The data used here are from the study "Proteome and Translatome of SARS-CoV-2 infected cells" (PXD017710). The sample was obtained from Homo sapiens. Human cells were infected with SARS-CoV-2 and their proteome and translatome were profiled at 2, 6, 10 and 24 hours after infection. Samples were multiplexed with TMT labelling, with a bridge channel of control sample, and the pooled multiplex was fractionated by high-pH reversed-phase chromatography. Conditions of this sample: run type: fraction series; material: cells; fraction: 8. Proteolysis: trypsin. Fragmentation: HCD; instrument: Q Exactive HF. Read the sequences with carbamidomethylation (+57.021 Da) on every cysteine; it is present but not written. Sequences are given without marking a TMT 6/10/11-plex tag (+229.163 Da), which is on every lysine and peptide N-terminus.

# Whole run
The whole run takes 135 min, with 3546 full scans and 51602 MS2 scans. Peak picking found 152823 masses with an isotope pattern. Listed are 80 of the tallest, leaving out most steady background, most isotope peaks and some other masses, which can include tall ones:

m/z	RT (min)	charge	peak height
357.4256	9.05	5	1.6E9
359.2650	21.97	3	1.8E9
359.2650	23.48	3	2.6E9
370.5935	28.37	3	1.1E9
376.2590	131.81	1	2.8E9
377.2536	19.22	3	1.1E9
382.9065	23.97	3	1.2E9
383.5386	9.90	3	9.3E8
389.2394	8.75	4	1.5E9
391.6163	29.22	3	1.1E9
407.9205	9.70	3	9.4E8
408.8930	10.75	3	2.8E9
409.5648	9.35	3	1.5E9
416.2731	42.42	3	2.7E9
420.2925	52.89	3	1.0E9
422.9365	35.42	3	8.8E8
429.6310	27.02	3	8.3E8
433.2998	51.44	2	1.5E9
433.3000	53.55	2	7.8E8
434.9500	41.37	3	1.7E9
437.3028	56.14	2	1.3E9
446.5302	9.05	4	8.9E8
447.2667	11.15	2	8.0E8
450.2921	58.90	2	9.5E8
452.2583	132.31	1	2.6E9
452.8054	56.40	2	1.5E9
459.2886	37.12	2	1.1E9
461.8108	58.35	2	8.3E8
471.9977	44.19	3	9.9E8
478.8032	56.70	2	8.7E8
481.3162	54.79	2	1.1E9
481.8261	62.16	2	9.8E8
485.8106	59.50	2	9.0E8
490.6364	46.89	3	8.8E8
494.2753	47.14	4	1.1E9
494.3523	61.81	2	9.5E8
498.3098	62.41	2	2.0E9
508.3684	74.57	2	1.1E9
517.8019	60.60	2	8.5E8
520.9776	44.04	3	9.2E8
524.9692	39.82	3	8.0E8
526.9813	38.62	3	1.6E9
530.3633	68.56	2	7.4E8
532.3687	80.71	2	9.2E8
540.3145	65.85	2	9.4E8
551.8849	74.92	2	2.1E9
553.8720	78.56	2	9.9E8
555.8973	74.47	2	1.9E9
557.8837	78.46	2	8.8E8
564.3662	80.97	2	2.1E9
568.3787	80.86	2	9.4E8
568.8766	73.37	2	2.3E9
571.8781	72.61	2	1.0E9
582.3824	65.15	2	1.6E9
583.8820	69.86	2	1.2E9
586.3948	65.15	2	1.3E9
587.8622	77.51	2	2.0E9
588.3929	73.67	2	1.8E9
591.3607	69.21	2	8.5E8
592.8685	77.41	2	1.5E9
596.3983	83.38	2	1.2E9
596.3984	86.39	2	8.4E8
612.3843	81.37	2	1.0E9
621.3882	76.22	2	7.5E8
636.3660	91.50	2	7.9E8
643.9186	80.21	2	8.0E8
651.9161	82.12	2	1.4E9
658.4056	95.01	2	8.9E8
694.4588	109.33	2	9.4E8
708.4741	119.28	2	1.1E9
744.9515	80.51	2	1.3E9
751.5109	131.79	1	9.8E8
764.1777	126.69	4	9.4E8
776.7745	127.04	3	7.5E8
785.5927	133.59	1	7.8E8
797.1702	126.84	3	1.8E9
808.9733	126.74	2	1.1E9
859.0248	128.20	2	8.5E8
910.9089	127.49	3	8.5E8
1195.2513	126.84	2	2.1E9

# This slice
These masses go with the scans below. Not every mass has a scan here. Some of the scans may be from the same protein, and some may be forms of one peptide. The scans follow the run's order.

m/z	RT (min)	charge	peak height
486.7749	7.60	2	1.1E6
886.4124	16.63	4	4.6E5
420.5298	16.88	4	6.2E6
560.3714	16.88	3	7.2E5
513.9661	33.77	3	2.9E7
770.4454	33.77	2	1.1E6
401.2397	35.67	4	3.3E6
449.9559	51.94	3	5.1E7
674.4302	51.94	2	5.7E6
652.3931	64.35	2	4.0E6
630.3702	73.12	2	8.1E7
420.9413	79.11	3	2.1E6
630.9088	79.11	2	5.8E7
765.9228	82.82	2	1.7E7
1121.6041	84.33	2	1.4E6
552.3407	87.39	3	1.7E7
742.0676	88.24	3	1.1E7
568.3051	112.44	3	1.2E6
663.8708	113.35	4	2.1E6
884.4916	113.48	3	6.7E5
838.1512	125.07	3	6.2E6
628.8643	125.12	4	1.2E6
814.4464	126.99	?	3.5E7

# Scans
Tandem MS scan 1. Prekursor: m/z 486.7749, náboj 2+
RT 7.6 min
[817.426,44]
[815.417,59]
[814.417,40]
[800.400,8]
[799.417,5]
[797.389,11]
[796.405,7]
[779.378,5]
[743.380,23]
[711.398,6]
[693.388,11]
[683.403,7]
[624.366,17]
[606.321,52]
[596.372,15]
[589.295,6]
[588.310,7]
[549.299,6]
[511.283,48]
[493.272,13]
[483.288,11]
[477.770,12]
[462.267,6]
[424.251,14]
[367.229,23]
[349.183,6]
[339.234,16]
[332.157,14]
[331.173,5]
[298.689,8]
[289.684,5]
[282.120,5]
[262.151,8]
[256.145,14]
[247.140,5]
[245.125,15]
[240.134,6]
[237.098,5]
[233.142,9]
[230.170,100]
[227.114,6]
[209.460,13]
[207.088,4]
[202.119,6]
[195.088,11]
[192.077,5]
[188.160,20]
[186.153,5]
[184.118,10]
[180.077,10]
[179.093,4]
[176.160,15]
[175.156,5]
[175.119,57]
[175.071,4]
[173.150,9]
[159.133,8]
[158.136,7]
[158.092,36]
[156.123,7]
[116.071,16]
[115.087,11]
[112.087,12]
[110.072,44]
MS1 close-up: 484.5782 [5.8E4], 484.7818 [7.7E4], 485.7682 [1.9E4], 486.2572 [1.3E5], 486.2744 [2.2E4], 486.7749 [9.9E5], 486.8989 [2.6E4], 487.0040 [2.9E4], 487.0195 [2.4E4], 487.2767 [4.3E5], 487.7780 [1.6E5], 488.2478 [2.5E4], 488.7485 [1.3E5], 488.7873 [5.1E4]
Candidate peptides: {"HGSLSSR": "99%"}
Assignments:
[817.426,44] "unknown"
[815.417,59] "unknown"
[814.417,40] "unknown"
[800.400,8] "unknown"
[799.417,5] "unknown"
[797.389,11] "unknown"
[796.405,7] "unknown"
[779.378,5] "unknown"
[743.380,23] "unknown"
[711.398,6] "b5"
[693.388,11] "b5-H2O"
[683.403,7] "a5"
[624.366,17] "b4"
[606.321,52] "y6"
[596.372,15] "a4"
[589.295,6] "y6-NH3"
[588.310,7] "y6-H2O"
[549.299,6] "y5"
[511.283,48] "b3"
[493.272,13] "b3-H2O"
[483.288,11] "a3"
[477.770,12] "precursor-H2O++"
[462.267,6] "y4"
[424.251,14] "b2"
[367.229,23] "b1"
[349.183,6] "y3"
[339.234,16] "a1"
[332.157,14] "y3-NH3"
[331.173,5] "y3-H2O"
[298.689,8] "unknown"
[289.684,5] "unknown"
[282.120,5] "unknown"
[262.151,8] "y2"
[256.145,14] "unknown"
[247.140,5] "unknown"
[245.125,15] "y2-NH3"
[240.134,6] "unknown"
[237.098,5] "unknown"
[233.142,9] "unknown"
[230.170,100] "cleaved tag"
[227.114,6] "unknown"
[209.460,13] "unknown"
[207.088,4] "unknown"
[202.119,6] "unknown"
[195.088,11] "unknown"
[192.077,5] "unknown"
[188.160,20] "unknown"
[186.153,5] "unknown"
[184.118,10] "unknown"
[180.077,10] "unknown"
[179.093,4] "unknown"
[176.160,15] "unknown"
[175.156,5] "unknown"
[175.119,57] "y1"
[175.071,4] "internal SS"
[173.150,9] "unknown"
[159.133,8] "unknown"
[158.136,7] "unknown"
[158.092,36] "y1-NH3"
[156.123,7] "unknown"
[116.071,16] "unknown"
[115.087,11] "unknown"
[112.087,12] "Imm-R-NH3"
[110.072,44] "Imm-H"

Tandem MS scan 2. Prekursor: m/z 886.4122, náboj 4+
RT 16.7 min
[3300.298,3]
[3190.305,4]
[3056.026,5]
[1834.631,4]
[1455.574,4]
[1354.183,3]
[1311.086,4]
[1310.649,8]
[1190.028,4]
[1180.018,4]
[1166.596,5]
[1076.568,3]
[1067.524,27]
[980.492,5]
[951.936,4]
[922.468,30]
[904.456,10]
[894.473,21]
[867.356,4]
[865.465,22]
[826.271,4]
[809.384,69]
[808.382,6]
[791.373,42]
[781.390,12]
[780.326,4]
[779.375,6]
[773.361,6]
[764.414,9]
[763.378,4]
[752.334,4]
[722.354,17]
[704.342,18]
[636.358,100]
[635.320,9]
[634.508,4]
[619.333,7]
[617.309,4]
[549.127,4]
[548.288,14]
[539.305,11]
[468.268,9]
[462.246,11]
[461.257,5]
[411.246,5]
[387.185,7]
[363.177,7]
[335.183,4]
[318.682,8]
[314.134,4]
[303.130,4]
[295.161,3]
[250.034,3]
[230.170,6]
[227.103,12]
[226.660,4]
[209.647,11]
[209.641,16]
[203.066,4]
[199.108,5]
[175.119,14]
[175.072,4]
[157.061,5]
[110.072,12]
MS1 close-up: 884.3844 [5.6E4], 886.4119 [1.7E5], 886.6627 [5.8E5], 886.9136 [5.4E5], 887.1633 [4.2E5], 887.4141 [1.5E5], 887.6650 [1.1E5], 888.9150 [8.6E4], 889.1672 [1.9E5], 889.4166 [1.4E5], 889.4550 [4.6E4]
Candidate peptides: {"SGSSSSSIPESQSNHSNQSDSGVSDTQPAGHVR": "99%"}
Assignments:
[3300.298,3] "unknown"
[3190.305,4] "unknown"
[3056.026,5] "unknown"
[1834.631,4] "unknown"
[1455.574,4] "unknown"
[1354.183,3] "unknown"
[1311.086,4] "y25++"
[1310.649,8] "y13"
[1190.028,4] "unknown"
[1180.018,4] "b22-H2O++"
[1166.596,5] "y11"
[1076.568,3] "unknown"
[1067.524,27] "y10"
[980.492,5] "y9"
[951.936,4] "b17++"
[922.468,30] "b8"
[904.456,10] "b8-H2O"
[894.473,21] "a8"
[867.356,4] "unknown"
[865.465,22] "y8"
[826.271,4] "unknown"
[809.384,69] "b7"
[808.382,6] "unknown"
[791.373,42] "b7-H2O"
[781.390,12] "a7"
[780.326,4] "unknown"
[779.375,6] "unknown"
[773.361,6] "unknown"
[764.414,9] "y7"
[763.378,4] "unknown"
[752.334,4] "unknown"
[722.354,17] "b6"
[704.342,18] "b6-H2O"
[636.358,100] "y6"
[635.320,9] "b5"
[634.508,4] "unknown"
[619.333,7] "y6-NH3"
[617.309,4] "b5-H2O"
[549.127,4] "unknown"
[548.288,14] "b4"
[539.305,11] "y5"
[468.268,9] "y4"
[462.246,11] "internal PAGHV"
[461.257,5] "b3"
[411.246,5] "y3"
[387.185,7] "unknown"
[363.177,7] "internal PAGH"
[335.183,4] "unknown"
[318.682,8] "y6++"
[314.134,4] "internal PES"
[303.130,4] "internal SQS"
[295.161,3] "unknown"
[250.034,3] "unknown"
[230.170,6] "cleaved tag"
[227.103,12] "internal PE"
[226.660,4] "unknown"
[209.647,11] "unknown"
[209.641,16] "unknown"
[203.066,4] "internal SD"
[199.108,5] "internal PE-CO"
[175.119,14] "y1"
[175.072,4] "internal SS"
[157.061,5] "internal SS-H2O"
[110.072,12] "Imm-H"

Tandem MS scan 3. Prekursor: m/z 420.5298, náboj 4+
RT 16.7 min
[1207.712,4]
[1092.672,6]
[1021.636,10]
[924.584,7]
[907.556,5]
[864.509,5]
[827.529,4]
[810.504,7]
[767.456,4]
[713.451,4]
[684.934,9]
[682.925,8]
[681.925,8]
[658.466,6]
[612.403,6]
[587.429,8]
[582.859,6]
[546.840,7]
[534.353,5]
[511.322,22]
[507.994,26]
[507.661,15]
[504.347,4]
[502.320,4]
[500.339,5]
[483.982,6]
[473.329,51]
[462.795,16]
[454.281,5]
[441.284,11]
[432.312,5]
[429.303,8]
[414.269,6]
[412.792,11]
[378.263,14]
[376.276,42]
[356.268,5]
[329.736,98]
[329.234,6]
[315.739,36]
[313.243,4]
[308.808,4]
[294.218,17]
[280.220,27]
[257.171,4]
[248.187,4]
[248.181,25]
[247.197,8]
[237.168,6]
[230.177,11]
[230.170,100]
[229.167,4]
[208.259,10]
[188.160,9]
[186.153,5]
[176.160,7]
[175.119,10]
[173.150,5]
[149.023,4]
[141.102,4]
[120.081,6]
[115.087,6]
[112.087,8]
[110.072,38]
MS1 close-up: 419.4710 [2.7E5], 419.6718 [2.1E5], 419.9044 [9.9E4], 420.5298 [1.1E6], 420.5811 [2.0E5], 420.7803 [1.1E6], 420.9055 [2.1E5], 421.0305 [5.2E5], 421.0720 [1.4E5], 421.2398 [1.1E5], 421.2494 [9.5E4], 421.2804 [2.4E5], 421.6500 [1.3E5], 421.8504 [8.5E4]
Candidate peptides: {"KAPPPTRPK": "99%"}
Assignments:
[1207.712,4] "unknown"
[1092.672,6] "y8"
[1021.636,10] "y7"
[924.584,7] "y6"
[907.556,5] "y6-NH3"
[864.509,5] "unknown"
[827.529,4] "y5"
[810.504,7] "y5-NH3"
[767.456,4] "unknown"
[713.451,4] "y4-NH3"
[684.934,9] "unknown"
[682.925,8] "unknown"
[681.925,8] "unknown"
[658.466,6] "b2"
[612.403,6] "y3-NH3"
[587.429,8] "b1"
[582.859,6] "unknown"
[546.840,7] "y8++"
[534.353,5] "unknown"
[511.322,22] "y7++"
[507.994,26] "unknown"
[507.661,15] "unknown"
[504.347,4] "unknown"
[502.320,4] "y7-H2O++"
[500.339,5] "unknown"
[483.982,6] "unknown"
[473.329,51] "y2"
[462.795,16] "y6++"
[454.281,5] "y6-NH3++"
[441.284,11] "unknown"
[432.312,5] "unknown"
[429.303,8] "unknown"
[414.269,6] "y5++"
[412.792,11] "unknown"
[378.263,14] "b3++"
[376.276,42] "y1"
[356.268,5] "unknown"
[329.736,98] "b2++"
[329.234,6] "unknown"
[315.739,36] "unknown"
[313.243,4] "unknown"
[308.808,4] "unknown"
[294.218,17] "b1++"
[280.220,27] "unknown"
[257.171,4] "unknown"
[248.187,4] "unknown"
[248.181,25] "unknown"
[247.197,8] "unknown"
[237.168,6] "y2++"
[230.177,11] "unknown"
[230.170,100] "cleaved tag"
[229.167,4] "unknown"
[208.259,10] "unknown"
[188.160,9] "unknown"
[186.153,5] "unknown"
[176.160,7] "unknown"
[175.119,10] "unknown"
[173.150,5] "unknown"
[149.023,4] "unknown"
[141.102,4] "unknown"
[120.081,6] "unknown"
[115.087,6] "unknown"
[112.087,8] "Imm-R-NH3"
[110.072,38] "unknown"

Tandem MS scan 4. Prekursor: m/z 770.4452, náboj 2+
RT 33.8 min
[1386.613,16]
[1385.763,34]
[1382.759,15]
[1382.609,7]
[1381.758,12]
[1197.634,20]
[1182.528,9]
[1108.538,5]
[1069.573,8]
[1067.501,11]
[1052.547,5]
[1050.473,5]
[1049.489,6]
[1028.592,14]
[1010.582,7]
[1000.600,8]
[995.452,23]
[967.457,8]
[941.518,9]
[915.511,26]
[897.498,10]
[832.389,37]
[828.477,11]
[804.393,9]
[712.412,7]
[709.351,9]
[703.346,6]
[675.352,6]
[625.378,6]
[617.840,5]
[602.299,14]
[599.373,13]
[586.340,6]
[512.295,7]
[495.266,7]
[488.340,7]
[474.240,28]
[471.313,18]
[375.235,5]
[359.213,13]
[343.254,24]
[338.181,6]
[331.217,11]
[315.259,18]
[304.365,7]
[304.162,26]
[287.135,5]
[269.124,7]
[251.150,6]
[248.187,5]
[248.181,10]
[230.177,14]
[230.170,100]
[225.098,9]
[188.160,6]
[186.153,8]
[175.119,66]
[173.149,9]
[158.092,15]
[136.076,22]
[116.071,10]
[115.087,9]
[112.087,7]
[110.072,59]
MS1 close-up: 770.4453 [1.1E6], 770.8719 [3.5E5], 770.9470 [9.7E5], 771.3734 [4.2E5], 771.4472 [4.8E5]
Candidate peptides: {"LQQTQSLHSLR": "99%"}
Assignments:
[1386.613,16] "unknown"
[1385.763,34] "unknown"
[1382.759,15] "unknown"
[1382.609,7] "unknown"
[1381.758,12] "unknown"
[1197.634,20] "y10"
[1182.528,9] "unknown"
[1108.538,5] "unknown"
[1069.573,8] "y9"
[1067.501,11] "unknown"
[1052.547,5] "y9-NH3"
[1050.473,5] "unknown"
[1049.489,6] "unknown"
[1028.592,14] "b7"
[1010.582,7] "b7-H2O"
[1000.600,8] "a7"
[995.452,23] "unknown"
[967.457,8] "unknown"
[941.518,9] "y8"
[915.511,26] "b6"
[897.498,10] "b6-H2O"
[832.389,37] "unknown"
[828.477,11] "b5"
[804.393,9] "unknown"
[712.412,7] "y6"
[709.351,9] "unknown"
[703.346,6] "unknown"
[675.352,6] "unknown"
[625.378,6] "y5"
[617.840,5] "b9-H2O++"
[602.299,14] "unknown"
[599.373,13] "b3"
[586.340,6] "unknown"
[512.295,7] "y4"
[495.266,7] "y4-NH3"
[488.340,7] "unknown"
[474.240,28] "unknown"
[471.313,18] "b2"
[375.235,5] "y3"
[359.213,13] "unknown"
[343.254,24] "b1"
[338.181,6] "internal SLH"
[331.217,11] "unknown"
[315.259,18] "a1"
[304.365,7] "unknown"
[304.162,26] "unknown"
[287.135,5] "unknown"
[269.124,7] "unknown"
[251.150,6] "unknown"
[248.187,5] "unknown"
[248.181,10] "unknown"
[230.177,14] "unknown"
[230.170,100] "cleaved tag"
[225.098,9] "unknown"
[188.160,6] "unknown"
[186.153,8] "unknown"
[175.119,66] "y1"
[173.149,9] "unknown"
[158.092,15] "y1-NH3"
[136.076,22] "unknown"
[116.071,10] "unknown"
[115.087,9] "unknown"
[112.087,7] "Imm-R-NH3"
[110.072,59] "Imm-H"
Further peaks fit a co-eluting peptide: EDQTEYLEER/2 at m/z 770.87, with 304.162 -> y2, 474.240 -> b2, 602.299 -> b3, 703.346 -> b4, 709.351 -> y5, 832.389 -> b5, 995.452 -> b6, 1067.501 -> y8, 1108.538 -> b7, 1182.528 -> y9

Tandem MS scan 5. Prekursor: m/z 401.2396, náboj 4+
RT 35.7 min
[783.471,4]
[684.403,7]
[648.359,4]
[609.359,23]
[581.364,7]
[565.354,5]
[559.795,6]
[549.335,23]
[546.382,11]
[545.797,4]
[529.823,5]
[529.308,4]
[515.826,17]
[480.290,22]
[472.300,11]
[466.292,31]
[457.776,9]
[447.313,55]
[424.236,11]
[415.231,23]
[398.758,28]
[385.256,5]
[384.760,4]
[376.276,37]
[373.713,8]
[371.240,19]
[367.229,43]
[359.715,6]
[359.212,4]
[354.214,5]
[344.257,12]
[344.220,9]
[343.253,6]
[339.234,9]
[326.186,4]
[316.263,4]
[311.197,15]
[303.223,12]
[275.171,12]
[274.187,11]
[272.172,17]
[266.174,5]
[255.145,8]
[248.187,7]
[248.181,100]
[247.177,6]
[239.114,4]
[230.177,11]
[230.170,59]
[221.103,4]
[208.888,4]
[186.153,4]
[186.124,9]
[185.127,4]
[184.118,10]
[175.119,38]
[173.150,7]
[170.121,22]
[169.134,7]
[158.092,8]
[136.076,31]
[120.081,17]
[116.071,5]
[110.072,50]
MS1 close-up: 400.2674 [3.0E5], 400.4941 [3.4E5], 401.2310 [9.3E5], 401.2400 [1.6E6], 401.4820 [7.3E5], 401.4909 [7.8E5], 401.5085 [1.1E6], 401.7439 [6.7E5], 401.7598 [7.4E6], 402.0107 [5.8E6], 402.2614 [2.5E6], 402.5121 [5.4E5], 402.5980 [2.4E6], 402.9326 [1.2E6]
Candidate peptides: {"IQ(+0.98)HHTLLASPVR": "99%"}
Assignments:
[783.471,4] "unknown"
[684.403,7] "unknown"
[648.359,4] "unknown"
[609.359,23] "b3"
[581.364,7] "a3"
[565.354,5] "unknown"
[559.795,6] "unknown"
[549.335,23] "unknown"
[546.382,11] "unknown"
[545.797,4] "unknown"
[529.823,5] "unknown"
[529.308,4] "y5"
[515.826,17] "unknown"
[480.290,22] "unknown"
[472.300,11] "b2"
[466.292,31] "unknown"
[457.776,9] "unknown"
[447.313,55] "unknown"
[424.236,11] "b5++"
[415.231,23] "b5-H2O++"
[398.758,28] "unknown"
[385.256,5] "unknown"
[384.760,4] "unknown"
[376.276,37] "unknown"
[373.713,8] "b4++"
[371.240,19] "y3"
[367.229,43] "unknown"
[359.715,6] "unknown"
[359.212,4] "unknown"
[354.214,5] "y3-NH3"
[344.257,12] "unknown"
[344.220,9] "unknown"
[343.253,6] "b1"
[339.234,9] "unknown"
[326.186,4] "unknown"
[316.263,4] "unknown"
[311.197,15] "unknown"
[303.223,12] "unknown"
[275.171,12] "unknown"
[274.187,11] "y2"
[272.172,17] "unknown"
[266.174,5] "unknown"
[255.145,8] "unknown"
[248.187,7] "unknown"
[248.181,100] "unknown"
[247.177,6] "unknown"
[239.114,4] "unknown"
[230.177,11] "unknown"
[230.170,59] "cleaved tag"
[221.103,4] "unknown"
[208.888,4] "unknown"
[186.153,4] "unknown"
[186.124,9] "y3++"
[185.127,4] "unknown"
[184.118,10] "unknown"
[175.119,38] "y1"
[173.150,7] "unknown"
[170.121,22] "unknown"
[169.134,7] "unknown"
[158.092,8] "y1-NH3"
[136.076,31] "unknown"
[120.081,17] "unknown"
[116.071,5] "unknown"
[110.072,50] "Imm-H"

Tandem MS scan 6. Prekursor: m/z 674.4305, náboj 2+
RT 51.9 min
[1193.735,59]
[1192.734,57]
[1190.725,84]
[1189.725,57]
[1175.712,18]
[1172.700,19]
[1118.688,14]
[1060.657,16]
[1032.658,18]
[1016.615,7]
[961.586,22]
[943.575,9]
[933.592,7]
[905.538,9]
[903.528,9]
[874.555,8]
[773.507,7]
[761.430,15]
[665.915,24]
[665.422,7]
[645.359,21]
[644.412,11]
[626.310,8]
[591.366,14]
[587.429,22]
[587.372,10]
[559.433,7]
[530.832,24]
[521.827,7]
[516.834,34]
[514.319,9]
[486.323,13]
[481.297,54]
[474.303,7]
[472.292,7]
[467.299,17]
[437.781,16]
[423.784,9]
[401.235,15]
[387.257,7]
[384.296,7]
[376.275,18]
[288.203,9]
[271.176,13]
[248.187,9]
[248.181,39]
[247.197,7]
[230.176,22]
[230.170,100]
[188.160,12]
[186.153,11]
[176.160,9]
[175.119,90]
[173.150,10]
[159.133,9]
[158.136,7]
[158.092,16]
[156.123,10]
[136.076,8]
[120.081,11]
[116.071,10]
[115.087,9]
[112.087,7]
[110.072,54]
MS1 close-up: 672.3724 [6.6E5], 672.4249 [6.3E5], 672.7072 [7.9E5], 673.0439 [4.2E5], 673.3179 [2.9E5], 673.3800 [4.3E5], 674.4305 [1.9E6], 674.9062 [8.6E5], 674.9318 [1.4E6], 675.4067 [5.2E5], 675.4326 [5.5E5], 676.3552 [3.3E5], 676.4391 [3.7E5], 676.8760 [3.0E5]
Candidate peptides: {"KWTSVIR": "99%"}
Assignments:
[1193.735,59] "unknown"
[1192.734,57] "unknown"
[1190.725,84] "unknown"
[1189.725,57] "unknown"
[1175.712,18] "unknown"
[1172.700,19] "unknown"
[1118.688,14] "unknown"
[1060.657,16] "b5"
[1032.658,18] "a5"
[1016.615,7] "unknown"
[961.586,22] "b4"
[943.575,9] "b4-H2O"
[933.592,7] "a4"
[905.538,9] "unknown"
[903.528,9] "unknown"
[874.555,8] "b3"
[773.507,7] "b2"
[761.430,15] "y6"
[665.915,24] "precursor-NH3++"
[665.422,7] "precursor-H2O++"
[645.359,21] "unknown"
[644.412,11] "unknown"
[626.310,8] "unknown"
[591.366,14] "unknown"
[587.429,22] "b1"
[587.372,10] "b6++"
[559.433,7] "a1"
[530.832,24] "b5++"
[521.827,7] "b5-H2O++"
[516.834,34] "unknown"
[514.319,9] "unknown"
[486.323,13] "unknown"
[481.297,54] "b4++"
[474.303,7] "y4"
[472.292,7] "b4-H2O++"
[467.299,17] "unknown"
[437.781,16] "unknown"
[423.784,9] "unknown"
[401.235,15] "unknown"
[387.257,7] "unknown"
[384.296,7] "unknown"
[376.275,18] "unknown"
[288.203,9] "y2"
[271.176,13] "y2-NH3"
[248.187,9] "unknown"
[248.181,39] "unknown"
[247.197,7] "unknown"
[230.176,22] "unknown"
[230.170,100] "cleaved tag"
[188.160,12] "unknown"
[186.153,11] "unknown"
[176.160,9] "unknown"
[175.119,90] "y1"
[173.150,10] "unknown"
[159.133,9] "unknown"
[158.136,7] "unknown"
[158.092,16] "y1-NH3"
[156.123,10] "unknown"
[136.076,8] "unknown"
[120.081,11] "unknown"
[116.071,10] "unknown"
[115.087,9] "unknown"
[112.087,7] "Imm-R-NH3"
[110.072,54] "unknown"

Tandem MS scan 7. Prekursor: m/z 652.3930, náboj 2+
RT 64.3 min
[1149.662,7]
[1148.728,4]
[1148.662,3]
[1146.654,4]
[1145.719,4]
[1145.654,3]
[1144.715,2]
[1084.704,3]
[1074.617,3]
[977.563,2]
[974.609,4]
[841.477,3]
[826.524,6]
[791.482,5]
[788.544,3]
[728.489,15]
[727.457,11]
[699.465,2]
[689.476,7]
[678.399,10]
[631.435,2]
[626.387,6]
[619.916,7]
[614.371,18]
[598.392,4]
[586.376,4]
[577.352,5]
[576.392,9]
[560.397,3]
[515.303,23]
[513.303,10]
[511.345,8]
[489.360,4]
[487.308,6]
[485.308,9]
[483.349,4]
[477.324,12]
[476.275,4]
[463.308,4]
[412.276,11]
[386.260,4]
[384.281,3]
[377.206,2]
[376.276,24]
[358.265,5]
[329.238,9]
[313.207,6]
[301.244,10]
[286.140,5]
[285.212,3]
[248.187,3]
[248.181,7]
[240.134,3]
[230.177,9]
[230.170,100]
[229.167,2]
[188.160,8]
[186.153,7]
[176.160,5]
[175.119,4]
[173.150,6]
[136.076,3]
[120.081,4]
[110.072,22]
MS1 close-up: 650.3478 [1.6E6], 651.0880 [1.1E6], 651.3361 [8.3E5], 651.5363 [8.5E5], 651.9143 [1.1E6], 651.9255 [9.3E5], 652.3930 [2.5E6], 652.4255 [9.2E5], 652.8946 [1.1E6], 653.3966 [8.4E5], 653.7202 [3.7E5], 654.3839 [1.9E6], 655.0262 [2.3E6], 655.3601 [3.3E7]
Candidate peptides: {"PWLTNSK": "99%"}
Assignments:
[1149.662,7] "unknown"
[1148.728,4] "unknown"
[1148.662,3] "unknown"
[1146.654,4] "unknown"
[1145.719,4] "unknown"
[1145.654,3] "unknown"
[1144.715,2] "unknown"
[1084.704,3] "unknown"
[1074.617,3] "unknown"
[977.563,2] "y6"
[974.609,4] "unknown"
[841.477,3] "b5"
[826.524,6] "unknown"
[791.482,5] "y5"
[788.544,3] "unknown"
[728.489,15] "unknown"
[727.457,11] "unknown"
[699.465,2] "unknown"
[689.476,7] "unknown"
[678.399,10] "y4"
[631.435,2] "unknown"
[626.387,6] "b3"
[619.916,7] "unknown"
[614.371,18] "unknown"
[598.392,4] "a3"
[586.376,4] "unknown"
[577.352,5] "y3"
[576.392,9] "unknown"
[560.397,3] "unknown"
[515.303,23] "unknown"
[513.303,10] "b2"
[511.345,8] "unknown"
[489.360,4] "unknown"
[487.308,6] "unknown"
[485.308,9] "a2"
[483.349,4] "unknown"
[477.324,12] "unknown"
[476.275,4] "unknown"
[463.308,4] "y2"
[412.276,11] "unknown"
[386.260,4] "unknown"
[384.281,3] "unknown"
[377.206,2] "unknown"
[376.276,24] "y1"
[358.265,5] "y1-H2O"
[329.238,9] "unknown"
[313.207,6] "unknown"
[301.244,10] "unknown"
[286.140,5] "unknown"
[285.212,3] "unknown"
[248.187,3] "unknown"
[248.181,7] "unknown"
[240.134,3] "unknown"
[230.177,9] "unknown"
[230.170,100] "cleaved tag"
[229.167,2] "unknown"
[188.160,8] "unknown"
[186.153,7] "unknown"
[176.160,5] "unknown"
[175.119,4] "unknown"
[173.150,6] "unknown"
[136.076,3] "unknown"
[120.081,4] "unknown"
[110.072,22] "unknown"

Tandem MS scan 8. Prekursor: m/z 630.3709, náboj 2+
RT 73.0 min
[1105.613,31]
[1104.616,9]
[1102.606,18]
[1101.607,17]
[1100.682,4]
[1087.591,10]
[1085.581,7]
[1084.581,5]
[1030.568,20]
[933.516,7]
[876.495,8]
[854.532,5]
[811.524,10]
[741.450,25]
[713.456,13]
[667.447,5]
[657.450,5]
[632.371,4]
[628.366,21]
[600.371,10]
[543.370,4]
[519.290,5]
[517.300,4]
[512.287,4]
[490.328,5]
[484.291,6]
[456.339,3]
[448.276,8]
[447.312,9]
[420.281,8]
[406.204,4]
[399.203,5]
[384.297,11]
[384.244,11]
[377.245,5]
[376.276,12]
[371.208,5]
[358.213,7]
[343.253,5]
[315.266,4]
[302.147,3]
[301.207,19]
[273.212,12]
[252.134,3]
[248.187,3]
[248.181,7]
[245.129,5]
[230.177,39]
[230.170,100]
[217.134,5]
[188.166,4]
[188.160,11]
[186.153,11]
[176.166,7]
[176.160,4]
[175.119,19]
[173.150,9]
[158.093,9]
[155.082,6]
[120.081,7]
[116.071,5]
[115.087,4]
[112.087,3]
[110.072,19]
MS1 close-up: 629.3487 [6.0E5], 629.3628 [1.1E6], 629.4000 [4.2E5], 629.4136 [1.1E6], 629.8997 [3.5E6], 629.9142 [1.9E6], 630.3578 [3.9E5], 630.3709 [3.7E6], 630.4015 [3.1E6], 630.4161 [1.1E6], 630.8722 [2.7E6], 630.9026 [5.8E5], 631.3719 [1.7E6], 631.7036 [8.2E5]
Candidate peptides: {"PGPFLLSGSR": "99%"}
Assignments:
[1105.613,31] "unknown"
[1104.616,9] "unknown"
[1102.606,18] "unknown"
[1101.607,17] "unknown"
[1100.682,4] "unknown"
[1087.591,10] "unknown"
[1085.581,7] "unknown"
[1084.581,5] "unknown"
[1030.568,20] "unknown"
[933.516,7] "y9"
[876.495,8] "y8"
[854.532,5] "b6"
[811.524,10] "unknown"
[741.450,25] "b5"
[713.456,13] "a5"
[667.447,5] "unknown"
[657.450,5] "unknown"
[632.371,4] "y6"
[628.366,21] "b4"
[600.371,10] "a4"
[543.370,4] "unknown"
[519.290,5] "y5"
[517.300,4] "unknown"
[512.287,4] "unknown"
[490.328,5] "unknown"
[484.291,6] "unknown"
[456.339,3] "unknown"
[448.276,8] "unknown"
[447.312,9] "unknown"
[420.281,8] "unknown"
[406.204,4] "y4"
[399.203,5] "unknown"
[384.297,11] "unknown"
[384.244,11] "b2"
[377.245,5] "unknown"
[376.276,12] "unknown"
[371.208,5] "unknown"
[358.213,7] "unknown"
[343.253,5] "unknown"
[315.266,4] "unknown"
[302.147,3] "y3-NH3"
[301.207,19] "unknown"
[273.212,12] "unknown"
[252.134,3] "unknown"
[248.187,3] "unknown"
[248.181,7] "unknown"
[245.129,5] "unknown"
[230.177,39] "unknown"
[230.170,100] "cleaved tag"
[217.134,5] "unknown"
[188.166,4] "unknown"
[188.160,11] "unknown"
[186.153,11] "unknown"
[176.166,7] "unknown"
[176.160,4] "unknown"
[175.119,19] "y1"
[173.150,9] "unknown"
[158.093,9] "y1-NH3"
[155.082,6] "unknown"
[120.081,7] "Imm-F"
[116.071,5] "unknown"
[115.087,4] "unknown"
[112.087,3] "Imm-R-NH3"
[110.072,19] "unknown"

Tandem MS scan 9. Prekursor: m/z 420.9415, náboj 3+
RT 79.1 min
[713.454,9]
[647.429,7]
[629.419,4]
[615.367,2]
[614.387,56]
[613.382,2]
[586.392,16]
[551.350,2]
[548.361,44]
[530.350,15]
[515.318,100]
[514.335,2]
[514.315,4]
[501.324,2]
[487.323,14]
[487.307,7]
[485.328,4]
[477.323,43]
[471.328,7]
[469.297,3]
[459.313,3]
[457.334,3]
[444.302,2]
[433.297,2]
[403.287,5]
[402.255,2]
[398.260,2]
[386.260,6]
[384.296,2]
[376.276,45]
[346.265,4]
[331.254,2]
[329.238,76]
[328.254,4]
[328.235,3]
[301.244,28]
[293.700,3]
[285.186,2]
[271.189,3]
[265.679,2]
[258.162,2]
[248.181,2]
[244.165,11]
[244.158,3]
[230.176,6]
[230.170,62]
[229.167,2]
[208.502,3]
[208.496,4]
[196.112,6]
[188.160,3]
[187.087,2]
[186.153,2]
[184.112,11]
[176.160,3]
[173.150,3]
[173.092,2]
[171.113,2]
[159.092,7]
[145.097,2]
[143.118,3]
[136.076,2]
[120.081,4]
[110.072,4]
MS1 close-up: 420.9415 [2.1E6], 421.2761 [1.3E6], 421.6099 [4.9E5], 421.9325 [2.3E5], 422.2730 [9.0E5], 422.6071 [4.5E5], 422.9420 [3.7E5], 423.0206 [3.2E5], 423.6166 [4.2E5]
Candidate peptides: {"VWVVATK": "99%"}
Assignments:
[713.454,9] "b4"
[647.429,7] "y4"
[629.419,4] "y4-H2O"
[615.367,2] "unknown"
[614.387,56] "b3"
[613.382,2] "unknown"
[586.392,16] "a3"
[551.350,2] "unknown"
[548.361,44] "y3"
[530.350,15] "y3-H2O"
[515.318,100] "b2"
[514.335,2] "unknown"
[514.315,4] "unknown"
[501.324,2] "unknown"
[487.323,14] "a2"
[487.307,7] "unknown"
[485.328,4] "unknown"
[477.323,43] "y2"
[471.328,7] "unknown"
[469.297,3] "unknown"
[459.313,3] "y2-H2O"
[457.334,3] "unknown"
[444.302,2] "unknown"
[433.297,2] "unknown"
[403.287,5] "unknown"
[402.255,2] "unknown"
[398.260,2] "unknown"
[386.260,6] "unknown"
[384.296,2] "unknown"
[376.276,45] "y1"
[346.265,4] "unknown"
[331.254,2] "unknown"
[329.238,76] "b1"
[328.254,4] "unknown"
[328.235,3] "unknown"
[301.244,28] "a1"
[293.700,3] "unknown"
[285.186,2] "unknown"
[271.189,3] "unknown"
[265.679,2] "y3-H2O++"
[258.162,2] "unknown"
[248.181,2] "unknown"
[244.165,11] "unknown"
[244.158,3] "unknown"
[230.176,6] "unknown"
[230.170,62] "cleaved tag"
[229.167,2] "unknown"
[208.502,3] "unknown"
[208.496,4] "unknown"
[196.112,6] "unknown"
[188.160,3] "unknown"
[187.087,2] "unknown"
[186.153,2] "unknown"
[184.112,11] "unknown"
[176.160,3] "unknown"
[173.150,3] "unknown"
[173.092,2] "internal AT"
[171.113,2] "internal VA"
[159.092,7] "Imm-W"
[145.097,2] "internal AT-CO"
[143.118,3] "internal VA-CO"
[136.076,2] "unknown"
[120.081,4] "unknown"
[110.072,4] "unknown"

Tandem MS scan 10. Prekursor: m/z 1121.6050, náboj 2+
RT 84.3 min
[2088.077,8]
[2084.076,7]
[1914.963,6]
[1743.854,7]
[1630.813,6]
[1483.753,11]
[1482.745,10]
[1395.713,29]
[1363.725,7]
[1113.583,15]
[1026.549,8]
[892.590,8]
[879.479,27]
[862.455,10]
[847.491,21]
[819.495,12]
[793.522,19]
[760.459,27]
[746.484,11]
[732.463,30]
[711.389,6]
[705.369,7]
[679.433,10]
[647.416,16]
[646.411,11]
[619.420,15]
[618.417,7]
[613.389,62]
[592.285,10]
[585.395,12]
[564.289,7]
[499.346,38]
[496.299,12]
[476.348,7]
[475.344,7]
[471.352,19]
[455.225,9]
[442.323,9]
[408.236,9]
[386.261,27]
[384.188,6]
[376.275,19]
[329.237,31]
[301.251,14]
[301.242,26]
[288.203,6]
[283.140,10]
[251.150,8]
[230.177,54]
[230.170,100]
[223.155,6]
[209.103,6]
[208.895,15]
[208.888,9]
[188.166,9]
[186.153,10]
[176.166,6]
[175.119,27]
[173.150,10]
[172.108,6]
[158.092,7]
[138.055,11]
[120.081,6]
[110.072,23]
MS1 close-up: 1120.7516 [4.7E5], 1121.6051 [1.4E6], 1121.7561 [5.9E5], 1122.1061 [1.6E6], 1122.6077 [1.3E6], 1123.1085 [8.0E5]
Candidate peptides: {"VGLNFSPGQSFPASQAHLR": "99%"}
Assignments:
[2088.077,8] "unknown"
[2084.076,7] "unknown"
[1914.963,6] "unknown"
[1743.854,7] "y16"
[1630.813,6] "unknown"
[1483.753,11] "y14 13C"
[1482.745,10] "y14"
[1395.713,29] "y13"
[1363.725,7] "b11"
[1113.583,15] "y10"
[1026.549,8] "y9"
[892.590,8] "unknown"
[879.479,27] "y8"
[862.455,10] "y8-NH3"
[847.491,21] "b6"
[819.495,12] "a6"
[793.522,19] "unknown"
[760.459,27] "b5"
[746.484,11] "unknown"
[732.463,30] "a5"
[711.389,6] "y6"
[705.369,7] "unknown"
[679.433,10] "unknown"
[647.416,16] "unknown"
[646.411,11] "unknown"
[619.420,15] "unknown"
[618.417,7] "unknown"
[613.389,62] "b4"
[592.285,10] "internal PASQAH"
[585.395,12] "a4"
[564.289,7] "unknown"
[499.346,38] "b3"
[496.299,12] "y4"
[476.348,7] "unknown"
[475.344,7] "unknown"
[471.352,19] "a3"
[455.225,9] "internal PASQA"
[442.323,9] "unknown"
[408.236,9] "y3-NH3"
[386.261,27] "b2"
[384.188,6] "internal PASQ"
[376.275,19] "unknown"
[329.237,31] "b1"
[301.251,14] "unknown"
[301.242,26] "a1"
[288.203,6] "y2"
[283.140,10] "internal PGQ"
[251.150,8] "internal HL"
[230.177,54] "unknown"
[230.170,100] "cleaved tag"
[223.155,6] "internal HL-CO"
[209.103,6] "internal AH"
[208.895,15] "unknown"
[208.888,9] "unknown"
[188.166,9] "unknown"
[186.153,10] "unknown"
[176.166,6] "unknown"
[175.119,27] "y1"
[173.150,10] "unknown"
[172.108,6] "unknown"
[158.092,7] "y1-NH3"
[138.055,11] "unknown"
[120.081,6] "Imm-F"
[110.072,23] "Imm-H"

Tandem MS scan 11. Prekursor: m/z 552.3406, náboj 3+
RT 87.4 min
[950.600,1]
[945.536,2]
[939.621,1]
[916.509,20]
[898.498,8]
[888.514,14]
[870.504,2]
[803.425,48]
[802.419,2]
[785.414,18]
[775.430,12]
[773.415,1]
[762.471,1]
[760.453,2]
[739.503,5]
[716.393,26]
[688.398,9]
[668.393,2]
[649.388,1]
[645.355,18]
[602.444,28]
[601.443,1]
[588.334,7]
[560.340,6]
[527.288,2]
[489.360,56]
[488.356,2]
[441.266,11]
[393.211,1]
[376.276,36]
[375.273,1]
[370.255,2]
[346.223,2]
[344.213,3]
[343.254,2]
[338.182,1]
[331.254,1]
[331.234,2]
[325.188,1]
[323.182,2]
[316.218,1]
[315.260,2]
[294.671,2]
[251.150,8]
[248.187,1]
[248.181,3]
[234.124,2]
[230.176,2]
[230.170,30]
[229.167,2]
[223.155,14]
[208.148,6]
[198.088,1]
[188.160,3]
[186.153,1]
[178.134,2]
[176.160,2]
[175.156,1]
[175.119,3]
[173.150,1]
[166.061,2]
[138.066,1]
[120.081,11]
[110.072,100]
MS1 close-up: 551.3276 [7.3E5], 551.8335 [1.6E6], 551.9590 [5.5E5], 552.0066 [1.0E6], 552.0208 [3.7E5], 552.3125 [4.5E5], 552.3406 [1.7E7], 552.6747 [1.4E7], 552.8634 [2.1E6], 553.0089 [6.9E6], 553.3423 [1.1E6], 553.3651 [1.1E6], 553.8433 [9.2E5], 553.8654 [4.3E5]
Candidate peptides: {"PNFGASLHILK": "99%"}
Assignments:
[950.600,1] "unknown"
[945.536,2] "unknown"
[939.621,1] "y6"
[916.509,20] "b7"
[898.498,8] "b7-H2O"
[888.514,14] "a7"
[870.504,2] "unknown"
[803.425,48] "b6"
[802.419,2] "unknown"
[785.414,18] "b6-H2O"
[775.430,12] "a6"
[773.415,1] "unknown"
[762.471,1] "unknown"
[760.453,2] "unknown"
[739.503,5] "y4"
[716.393,26] "b5"
[688.398,9] "a5"
[668.393,2] "unknown"
[649.388,1] "unknown"
[645.355,18] "b4"
[602.444,28] "y3"
[601.443,1] "unknown"
[588.334,7] "b3"
[560.340,6] "a3"
[527.288,2] "b8++"
[489.360,56] "y2"
[488.356,2] "unknown"
[441.266,11] "b2"
[393.211,1] "unknown"
[376.276,36] "y1"
[375.273,1] "unknown"
[370.255,2] "y4++"
[346.223,2] "unknown"
[344.213,3] "unknown"
[343.254,2] "unknown"
[338.182,1] "internal SLH"
[331.254,1] "unknown"
[331.234,2] "unknown"
[325.188,1] "unknown"
[323.182,2] "unknown"
[316.218,1] "unknown"
[315.260,2] "unknown"
[294.671,2] "unknown"
[251.150,8] "internal LH"
[248.187,1] "unknown"
[248.181,3] "unknown"
[234.124,2] "unknown"
[230.176,2] "unknown"
[230.170,30] "cleaved tag"
[229.167,2] "unknown"
[223.155,14] "internal LH-CO"
[208.148,6] "unknown"
[198.088,1] "unknown"
[188.160,3] "unknown"
[186.153,1] "unknown"
[178.134,2] "unknown"
[176.160,2] "unknown"
[175.156,1] "unknown"
[175.119,3] "unknown"
[173.150,1] "unknown"
[166.061,2] "unknown"
[138.066,1] "unknown"
[120.081,11] "Imm-F"
[110.072,100] "Imm-H"

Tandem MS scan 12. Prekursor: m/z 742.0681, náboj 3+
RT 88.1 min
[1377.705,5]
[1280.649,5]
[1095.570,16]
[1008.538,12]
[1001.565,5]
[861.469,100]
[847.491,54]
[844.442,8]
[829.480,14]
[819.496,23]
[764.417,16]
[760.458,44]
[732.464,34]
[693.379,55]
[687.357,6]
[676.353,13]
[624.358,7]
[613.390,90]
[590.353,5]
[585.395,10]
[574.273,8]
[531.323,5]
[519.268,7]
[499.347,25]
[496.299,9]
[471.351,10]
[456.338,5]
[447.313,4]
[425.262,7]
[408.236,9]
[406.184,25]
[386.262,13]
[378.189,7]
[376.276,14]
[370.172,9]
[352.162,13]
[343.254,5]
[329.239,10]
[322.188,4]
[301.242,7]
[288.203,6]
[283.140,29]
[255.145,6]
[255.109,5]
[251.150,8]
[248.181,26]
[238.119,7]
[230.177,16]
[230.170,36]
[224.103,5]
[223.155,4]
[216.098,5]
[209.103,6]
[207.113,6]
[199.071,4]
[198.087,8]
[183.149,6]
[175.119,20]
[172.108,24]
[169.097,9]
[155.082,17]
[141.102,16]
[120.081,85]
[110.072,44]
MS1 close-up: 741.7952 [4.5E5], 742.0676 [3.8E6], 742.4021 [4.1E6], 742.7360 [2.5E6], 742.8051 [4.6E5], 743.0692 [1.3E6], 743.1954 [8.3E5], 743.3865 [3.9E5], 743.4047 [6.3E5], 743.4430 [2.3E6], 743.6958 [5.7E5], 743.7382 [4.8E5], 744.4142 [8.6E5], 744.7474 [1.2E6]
Compared with scan 10, the neutral mass is about 18.01 Da lighter. The peaks in common include scan 10's b2, b3, b4, b5, b6, y1, y2 and y4. Shifted by that mass: scan 10's y6 to 693.379, y8 to 861.469, y9 to 1008.538, y10 to 1095.570, y13 to 1377.705.
Candidate peptides: {"VGLNFSPGQSFPAS(-18.01)QAHLR": "90%"}
Assignments:
[1377.705,5] "y13"
[1280.649,5] "y12"
[1095.570,16] "y10"
[1008.538,12] "y9"
[1001.565,5] "b8"
[861.469,100] "y8"
[847.491,54] "b6"
[844.442,8] "y8-NH3"
[829.480,14] "b6-H2O"
[819.496,23] "a6"
[764.417,16] "y7"
[760.458,44] "b5"
[732.464,34] "a5"
[693.379,55] "y6"
[687.357,6] "unknown"
[676.353,13] "y6-NH3"
[624.358,7] "y5"
[613.390,90] "b4"
[590.353,5] "unknown"
[585.395,10] "a4"
[574.273,8] "internal PAS(-18.01)QAH"
[531.323,5] "unknown"
[519.268,7] "unknown"
[499.347,25] "b3"
[496.299,9] "y4"
[471.351,10] "a3"
[456.338,5] "unknown"
[447.313,4] "unknown"
[425.262,7] "y3"
[408.236,9] "y3-NH3"
[406.184,25] "internal S(-18.01)QAH"
[386.262,13] "b2"
[378.189,7] "unknown"
[376.276,14] "unknown"
[370.172,9] "internal SPGQ"
[352.162,13] "unknown"
[343.254,5] "unknown"
[329.239,10] "b1"
[322.188,4] "internal AHL"
[301.242,7] "a1"
[288.203,6] "y2"
[283.140,29] "internal PGQ"
[255.145,6] "unknown"
[255.109,5] "unknown"
[251.150,8] "internal HL"
[248.181,26] "unknown"
[238.119,7] "internal PAS(-18.01)"
[230.177,16] "unknown"
[230.170,36] "cleaved tag"
[224.103,5] "unknown"
[223.155,4] "internal HL-CO"
[216.098,5] "internal QS"
[209.103,6] "internal AH"
[207.113,6] "unknown"
[199.071,4] "unknown"
[198.087,8] "internal S(-18.01)Q"
[183.149,6] "unknown"
[175.119,20] "y1"
[172.108,24] "unknown"
[169.097,9] "internal PA"
[155.082,17] "internal PG"
[141.102,16] "internal PA-CO"
[120.081,85] "Imm-F"
[110.072,44] "Imm-H"

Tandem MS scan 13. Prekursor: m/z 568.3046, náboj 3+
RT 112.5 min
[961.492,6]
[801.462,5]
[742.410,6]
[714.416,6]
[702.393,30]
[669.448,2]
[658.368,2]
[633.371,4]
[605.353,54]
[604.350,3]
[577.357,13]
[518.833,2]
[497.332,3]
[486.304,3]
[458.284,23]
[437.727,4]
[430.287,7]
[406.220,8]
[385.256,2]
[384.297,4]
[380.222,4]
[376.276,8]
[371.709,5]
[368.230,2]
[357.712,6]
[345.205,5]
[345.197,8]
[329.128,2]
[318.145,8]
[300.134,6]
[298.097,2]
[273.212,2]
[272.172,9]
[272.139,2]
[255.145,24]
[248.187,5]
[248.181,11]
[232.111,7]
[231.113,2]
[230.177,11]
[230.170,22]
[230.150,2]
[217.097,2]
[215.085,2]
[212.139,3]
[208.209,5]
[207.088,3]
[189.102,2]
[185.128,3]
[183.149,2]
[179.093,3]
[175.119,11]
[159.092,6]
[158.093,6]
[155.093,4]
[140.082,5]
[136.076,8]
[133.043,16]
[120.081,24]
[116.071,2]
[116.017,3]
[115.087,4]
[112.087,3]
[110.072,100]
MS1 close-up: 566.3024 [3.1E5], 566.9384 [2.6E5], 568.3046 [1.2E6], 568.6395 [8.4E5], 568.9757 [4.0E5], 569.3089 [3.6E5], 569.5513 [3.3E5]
Candidate peptides: {"DLFHCVS(-18.01)FTLPR": "90%"}
Assignments:
[961.492,6] "y8"
[801.462,5] "y7"
[742.410,6] "b4"
[714.416,6] "a4"
[702.393,30] "y6"
[669.448,2] "unknown"
[658.368,2] "unknown"
[633.371,4] "y5"
[605.353,54] "b3"
[604.350,3] "unknown"
[577.357,13] "a3"
[518.833,2] "unknown"
[497.332,3] "unknown"
[486.304,3] "y4"
[458.284,23] "b2"
[437.727,4] "unknown"
[430.287,7] "a2"
[406.220,8] "unknown"
[385.256,2] "y3"
[384.297,4] "unknown"
[380.222,4] "unknown"
[376.276,8] "unknown"
[371.709,5] "b4++"
[368.230,2] "y3-NH3"
[357.712,6] "unknown"
[345.205,5] "unknown"
[345.197,8] "b1"
[329.128,2] "internal CVS(-18.01)"
[318.145,8] "internal S(-18.01)FT"
[300.134,6] "internal S(-18.01)FT-H2O"
[298.097,2] "internal HC"
[273.212,2] "unknown"
[272.172,9] "y2"
[272.139,2] "unknown"
[255.145,24] "y2-NH3"
[248.187,5] "unknown"
[248.181,11] "unknown"
[232.111,7] "unknown"
[231.113,2] "unknown"
[230.177,11] "unknown"
[230.170,22] "cleaved tag"
[230.150,2] "unknown"
[217.097,2] "internal S(-18.01)F"
[215.085,2] "unknown"
[212.139,3] "unknown"
[208.209,5] "unknown"
[207.088,3] "unknown"
[189.102,2] "internal S(-18.01)F-CO"
[185.128,3] "unknown"
[183.149,2] "unknown"
[179.093,3] "unknown"
[175.119,11] "y1"
[159.092,6] "unknown"
[158.093,6] "y1-NH3"
[155.093,4] "unknown"
[140.082,5] "unknown"
[136.076,8] "unknown"
[133.043,16] "Imm-C(cam)"
[120.081,24] "Imm-F"
[116.071,2] "unknown"
[116.017,3] "unknown"
[115.087,4] "unknown"
[112.087,3] "Imm-R-NH3"
[110.072,100] "Imm-H"

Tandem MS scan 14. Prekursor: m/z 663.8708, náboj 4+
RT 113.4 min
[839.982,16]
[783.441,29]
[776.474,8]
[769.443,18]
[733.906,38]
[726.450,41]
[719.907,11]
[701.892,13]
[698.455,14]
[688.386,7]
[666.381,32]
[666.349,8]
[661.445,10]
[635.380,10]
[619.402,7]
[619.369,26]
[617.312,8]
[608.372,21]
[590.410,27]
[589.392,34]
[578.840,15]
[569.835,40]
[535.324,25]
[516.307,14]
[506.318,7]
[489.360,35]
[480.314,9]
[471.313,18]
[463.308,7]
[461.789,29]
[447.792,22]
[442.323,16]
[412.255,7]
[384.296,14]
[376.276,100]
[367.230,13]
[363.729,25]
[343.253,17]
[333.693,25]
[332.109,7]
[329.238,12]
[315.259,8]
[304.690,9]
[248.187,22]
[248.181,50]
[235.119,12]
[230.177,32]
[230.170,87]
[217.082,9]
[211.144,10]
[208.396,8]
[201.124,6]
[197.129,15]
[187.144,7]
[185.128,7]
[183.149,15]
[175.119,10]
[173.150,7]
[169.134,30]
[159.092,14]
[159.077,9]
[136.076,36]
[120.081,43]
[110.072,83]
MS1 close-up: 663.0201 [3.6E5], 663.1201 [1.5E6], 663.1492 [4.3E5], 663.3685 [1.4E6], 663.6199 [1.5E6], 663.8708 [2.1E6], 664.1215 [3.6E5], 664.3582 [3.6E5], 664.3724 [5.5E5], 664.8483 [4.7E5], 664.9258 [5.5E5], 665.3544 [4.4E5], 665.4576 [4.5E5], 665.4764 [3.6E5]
Candidate peptides: {"VIFHPVFSVM(+15.99)VSASEDATIK with an M+1 precursor": "99%"}
Assignments:
[839.982,16] "unknown"
[783.441,29] "unknown"
[776.474,8] "y5"
[769.443,18] "unknown"
[733.906,38] "unknown"
[726.450,41] "b4"
[719.907,11] "unknown"
[701.892,13] "b10++"
[698.455,14] "a4"
[688.386,7] "unknown"
[666.381,32] "unknown"
[666.349,8] "unknown"
[661.445,10] "y4"
[635.380,10] "unknown"
[619.402,7] "unknown"
[619.369,26] "b9-H2O++"
[617.312,8] "unknown"
[608.372,21] "unknown"
[590.410,27] "y3"
[589.392,34] "b3"
[578.840,15] "b8++"
[569.835,40] "b8-H2O++"
[535.324,25] "b7++"
[516.307,14] "unknown"
[506.318,7] "unknown"
[489.360,35] "y2"
[480.314,9] "unknown"
[471.313,18] "unknown"
[463.308,7] "unknown"
[461.789,29] "b6++"
[447.792,22] "unknown"
[442.323,16] "b2"
[412.255,7] "b5++"
[384.296,14] "unknown"
[376.276,100] "y1"
[367.230,13] "unknown"
[363.729,25] "b4++"
[343.253,17] "unknown"
[333.693,25] "unknown"
[332.109,7] "internal SED"
[329.238,12] "b1"
[315.259,8] "unknown"
[304.690,9] "unknown"
[248.187,22] "unknown"
[248.181,50] "unknown"
[235.119,12] "internal HP"
[230.177,32] "unknown"
[230.170,87] "cleaved tag"
[217.082,9] "internal SE"
[211.144,10] "unknown"
[208.396,8] "unknown"
[201.124,6] "unknown"
[197.129,15] "internal PV"
[187.144,7] "unknown"
[185.128,7] "unknown"
[183.149,15] "unknown"
[175.119,10] "unknown"
[173.150,7] "unknown"
[169.134,30] "internal PV-CO"
[159.092,14] "unknown"
[159.077,9] "internal SA"
[136.076,36] "unknown"
[120.081,43] "Imm-F"
[110.072,83] "Imm-H"

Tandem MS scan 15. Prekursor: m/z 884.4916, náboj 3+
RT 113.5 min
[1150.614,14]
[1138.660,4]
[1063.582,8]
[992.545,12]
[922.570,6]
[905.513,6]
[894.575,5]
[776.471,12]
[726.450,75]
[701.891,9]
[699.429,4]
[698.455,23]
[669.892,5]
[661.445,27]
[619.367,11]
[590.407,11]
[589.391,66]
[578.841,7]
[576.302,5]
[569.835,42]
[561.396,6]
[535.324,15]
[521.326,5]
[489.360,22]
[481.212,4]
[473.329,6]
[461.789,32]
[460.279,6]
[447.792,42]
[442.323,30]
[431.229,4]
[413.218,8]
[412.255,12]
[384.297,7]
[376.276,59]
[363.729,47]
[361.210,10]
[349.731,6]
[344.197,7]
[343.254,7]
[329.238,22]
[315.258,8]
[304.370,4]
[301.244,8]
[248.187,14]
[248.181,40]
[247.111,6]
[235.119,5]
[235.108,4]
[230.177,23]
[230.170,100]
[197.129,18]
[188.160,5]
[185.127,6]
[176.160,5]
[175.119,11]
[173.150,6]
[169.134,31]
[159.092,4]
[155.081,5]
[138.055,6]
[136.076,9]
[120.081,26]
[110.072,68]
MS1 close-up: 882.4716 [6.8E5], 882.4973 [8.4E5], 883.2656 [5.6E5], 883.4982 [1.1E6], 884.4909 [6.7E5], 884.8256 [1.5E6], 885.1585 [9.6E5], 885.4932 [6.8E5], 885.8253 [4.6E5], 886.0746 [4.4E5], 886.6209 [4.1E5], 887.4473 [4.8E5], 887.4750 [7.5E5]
Candidate peptides: {"VIFHPVFSVM(+15.99)VSASEDATIK": "99%"}
Assignments:
[1150.614,14] "y9"
[1138.660,4] "b8-H2O"
[1063.582,8] "y8"
[992.545,12] "y7"
[922.570,6] "b6"
[905.513,6] "y6"
[894.575,5] "a6"
[776.471,12] "y5"
[726.450,75] "b4"
[701.891,9] "b10++"
[699.429,4] "unknown"
[698.455,23] "a4"
[669.892,5] "unknown"
[661.445,27] "y4"
[619.367,11] "b9-H2O++"
[590.407,11] "y3"
[589.391,66] "b3"
[578.841,7] "b8++"
[576.302,5] "unknown"
[569.835,42] "b8-H2O++"
[561.396,6] "a3"
[535.324,15] "b7++"
[521.326,5] "unknown"
[489.360,22] "y2"
[481.212,4] "internal FSVM(+15.99)"
[473.329,6] "unknown"
[461.789,32] "b6++"
[460.279,6] "unknown"
[447.792,42] "unknown"
[442.323,30] "b2"
[431.229,4] "internal PVFS"
[413.218,8] "unknown"
[412.255,12] "b5++"
[384.297,7] "unknown"
[376.276,59] "y1"
[363.729,47] "b4++"
[361.210,10] "unknown"
[349.731,6] "unknown"
[344.197,7] "internal PVF"
[343.254,7] "unknown"
[329.238,22] "b1"
[315.258,8] "unknown"
[304.370,4] "unknown"
[301.244,8] "a1"
[248.187,14] "unknown"
[248.181,40] "unknown"
[247.111,6] "internal VM(+15.99)"
[235.119,5] "internal HP"
[235.108,4] "internal FS"
[230.177,23] "unknown"
[230.170,100] "cleaved tag"
[197.129,18] "internal PV"
[188.160,5] "unknown"
[185.127,6] "unknown"
[176.160,5] "unknown"
[175.119,11] "unknown"
[173.150,6] "unknown"
[169.134,31] "internal PV-CO"
[159.092,4] "unknown"
[155.081,5] "unknown"
[138.055,6] "unknown"
[136.076,9] "unknown"
[120.081,26] "Imm-F"
[110.072,68] "Imm-H"

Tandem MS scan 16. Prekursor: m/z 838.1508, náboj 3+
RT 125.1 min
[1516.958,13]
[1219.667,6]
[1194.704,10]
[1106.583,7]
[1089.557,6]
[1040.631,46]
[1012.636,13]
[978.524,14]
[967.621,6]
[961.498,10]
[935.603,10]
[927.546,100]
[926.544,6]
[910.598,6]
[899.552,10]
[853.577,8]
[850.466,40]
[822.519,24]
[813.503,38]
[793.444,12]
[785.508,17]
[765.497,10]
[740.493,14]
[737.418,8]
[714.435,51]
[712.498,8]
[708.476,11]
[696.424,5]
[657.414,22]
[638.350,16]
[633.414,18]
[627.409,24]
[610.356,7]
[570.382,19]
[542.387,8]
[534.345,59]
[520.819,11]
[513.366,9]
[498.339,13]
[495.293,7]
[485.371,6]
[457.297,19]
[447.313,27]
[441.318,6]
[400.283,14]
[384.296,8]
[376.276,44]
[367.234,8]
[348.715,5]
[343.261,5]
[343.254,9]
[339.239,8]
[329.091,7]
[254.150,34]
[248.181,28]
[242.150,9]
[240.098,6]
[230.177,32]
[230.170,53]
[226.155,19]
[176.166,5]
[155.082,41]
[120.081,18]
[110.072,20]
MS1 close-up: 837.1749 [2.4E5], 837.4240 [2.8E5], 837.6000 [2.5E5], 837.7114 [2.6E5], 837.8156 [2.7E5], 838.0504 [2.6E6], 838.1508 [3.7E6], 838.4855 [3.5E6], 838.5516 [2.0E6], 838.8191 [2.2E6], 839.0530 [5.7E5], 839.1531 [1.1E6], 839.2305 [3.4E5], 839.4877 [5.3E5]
Candidate peptides: {"LNLSGVNLPGVLQQGCVSAK": "99%"}
Assignments:
[1516.958,13] "unknown"
[1219.667,6] "y9"
[1194.704,10] "b10"
[1106.583,7] "y8"
[1089.557,6] "y8-NH3"
[1040.631,46] "b8"
[1012.636,13] "a8"
[978.524,14] "y7"
[967.621,6] "unknown"
[961.498,10] "y7-NH3"
[935.603,10] "unknown"
[927.546,100] "b7"
[926.544,6] "unknown"
[910.598,6] "unknown"
[899.552,10] "a7"
[853.577,8] "unknown"
[850.466,40] "y6"
[822.519,24] "unknown"
[813.503,38] "b6"
[793.444,12] "y5"
[785.508,17] "a6"
[765.497,10] "unknown"
[740.493,14] "unknown"
[737.418,8] "unknown"
[714.435,51] "b5"
[712.498,8] "unknown"
[708.476,11] "unknown"
[696.424,5] "b5-H2O"
[657.414,22] "b4"
[638.350,16] "unknown"
[633.414,18] "y4"
[627.409,24] "unknown"
[610.356,7] "unknown"
[570.382,19] "b3"
[542.387,8] "a3"
[534.345,59] "y3"
[520.819,11] "unknown"
[513.366,9] "unknown"
[498.339,13] "unknown"
[495.293,7] "internal PGVLQ"
[485.371,6] "unknown"
[457.297,19] "b2"
[447.313,27] "y2"
[441.318,6] "unknown"
[400.283,14] "unknown"
[384.296,8] "unknown"
[376.276,44] "y1"
[367.234,8] "internal LPGV"
[348.715,5] "unknown"
[343.261,5] "unknown"
[343.254,9] "b1"
[339.239,8] "unknown"
[329.091,7] "unknown"
[254.150,34] "internal PGV"
[248.181,28] "unknown"
[242.150,9] "internal LQ"
[240.098,6] "unknown"
[230.177,32] "unknown"
[230.170,53] "cleaved tag"
[226.155,19] "unknown"
[176.166,5] "unknown"
[155.082,41] "internal PG"
[120.081,18] "unknown"
[110.072,20] "unknown"

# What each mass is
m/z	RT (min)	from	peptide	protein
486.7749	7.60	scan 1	HGSLSSR	RAPH1
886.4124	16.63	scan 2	SGSSSSSIPESQSNHSNQSDSGVSDTQPAGHVR	RAPH1
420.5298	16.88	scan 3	KAPPPTRPK	RAPH1
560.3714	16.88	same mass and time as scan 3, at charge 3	KAPPPTRPK	RAPH1
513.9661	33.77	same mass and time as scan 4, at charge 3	LQQTQSLHSLR	DFFA
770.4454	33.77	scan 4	LQQTQSLHSLR	DFFA
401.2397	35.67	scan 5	IQ(+0.98)HHTLLASPVR	A2M of Bos taurus, a contaminant
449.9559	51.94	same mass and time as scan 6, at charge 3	KWTSVIR	PAFAH1B1
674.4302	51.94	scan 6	KWTSVIR	PAFAH1B1
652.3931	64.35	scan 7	PWLTNSK	DST
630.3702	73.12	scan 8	PGPFLLSGSR	PAFAH1B1
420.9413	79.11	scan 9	VWVVATK	PAFAH1B1
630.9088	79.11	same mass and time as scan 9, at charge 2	VWVVATK	PAFAH1B1
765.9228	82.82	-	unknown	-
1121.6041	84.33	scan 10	VGLNFSPGQSFPASQAHLR	A2M of Bos taurus, a contaminant
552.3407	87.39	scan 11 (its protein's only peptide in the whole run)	PNFGASLHILK	GALC (rests on one peptide)
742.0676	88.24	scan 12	VGLNFSPGQSFPAS(-18.01)QAHLR	A2M of Bos taurus, a contaminant
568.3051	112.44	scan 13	DLFHCVS(-18.01)FTLPR	A2M of Bos taurus, a contaminant
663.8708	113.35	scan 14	VIFHPVFSVM(+15.99)VSASEDATIK with an M+1 precursor	PAFAH1B1
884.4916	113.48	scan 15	VIFHPVFSVM(+15.99)VSASEDATIK	PAFAH1B1
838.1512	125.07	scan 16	LNLSGVNLPGVLQQGCVSAK	RAPH1
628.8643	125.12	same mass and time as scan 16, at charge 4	LNLSGVNLPGVLQQGCVSAK	RAPH1
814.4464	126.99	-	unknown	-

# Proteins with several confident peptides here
- Scans 1, 2, 3 and 16: 4 peptides of Ras-associated and pleckstrin homology domains-containing protein 1 (RAPH1, Q70E73). These scans cover residues 536-568, 1030-1049, 1118-1126 and 1181-1187 of its 1250 residues.
- Scans 5, 10, 12 and 13: 3 peptides of Alpha-2-macroglobulin (A2M, Q7SIH1, Bos taurus), a common contaminant. These scans cover residues 82-93, 568-586 and 699-710 of its 1510 residues.
- Scans 6, 8, 9, 14 and 15: 4 peptides of Platelet-activating factor acetylhydrolase IB subunit beta (PAFAH1B1, P43034). These scans cover residues 54-60, 114-133, 260-266 and 307-316 of its 410 residues.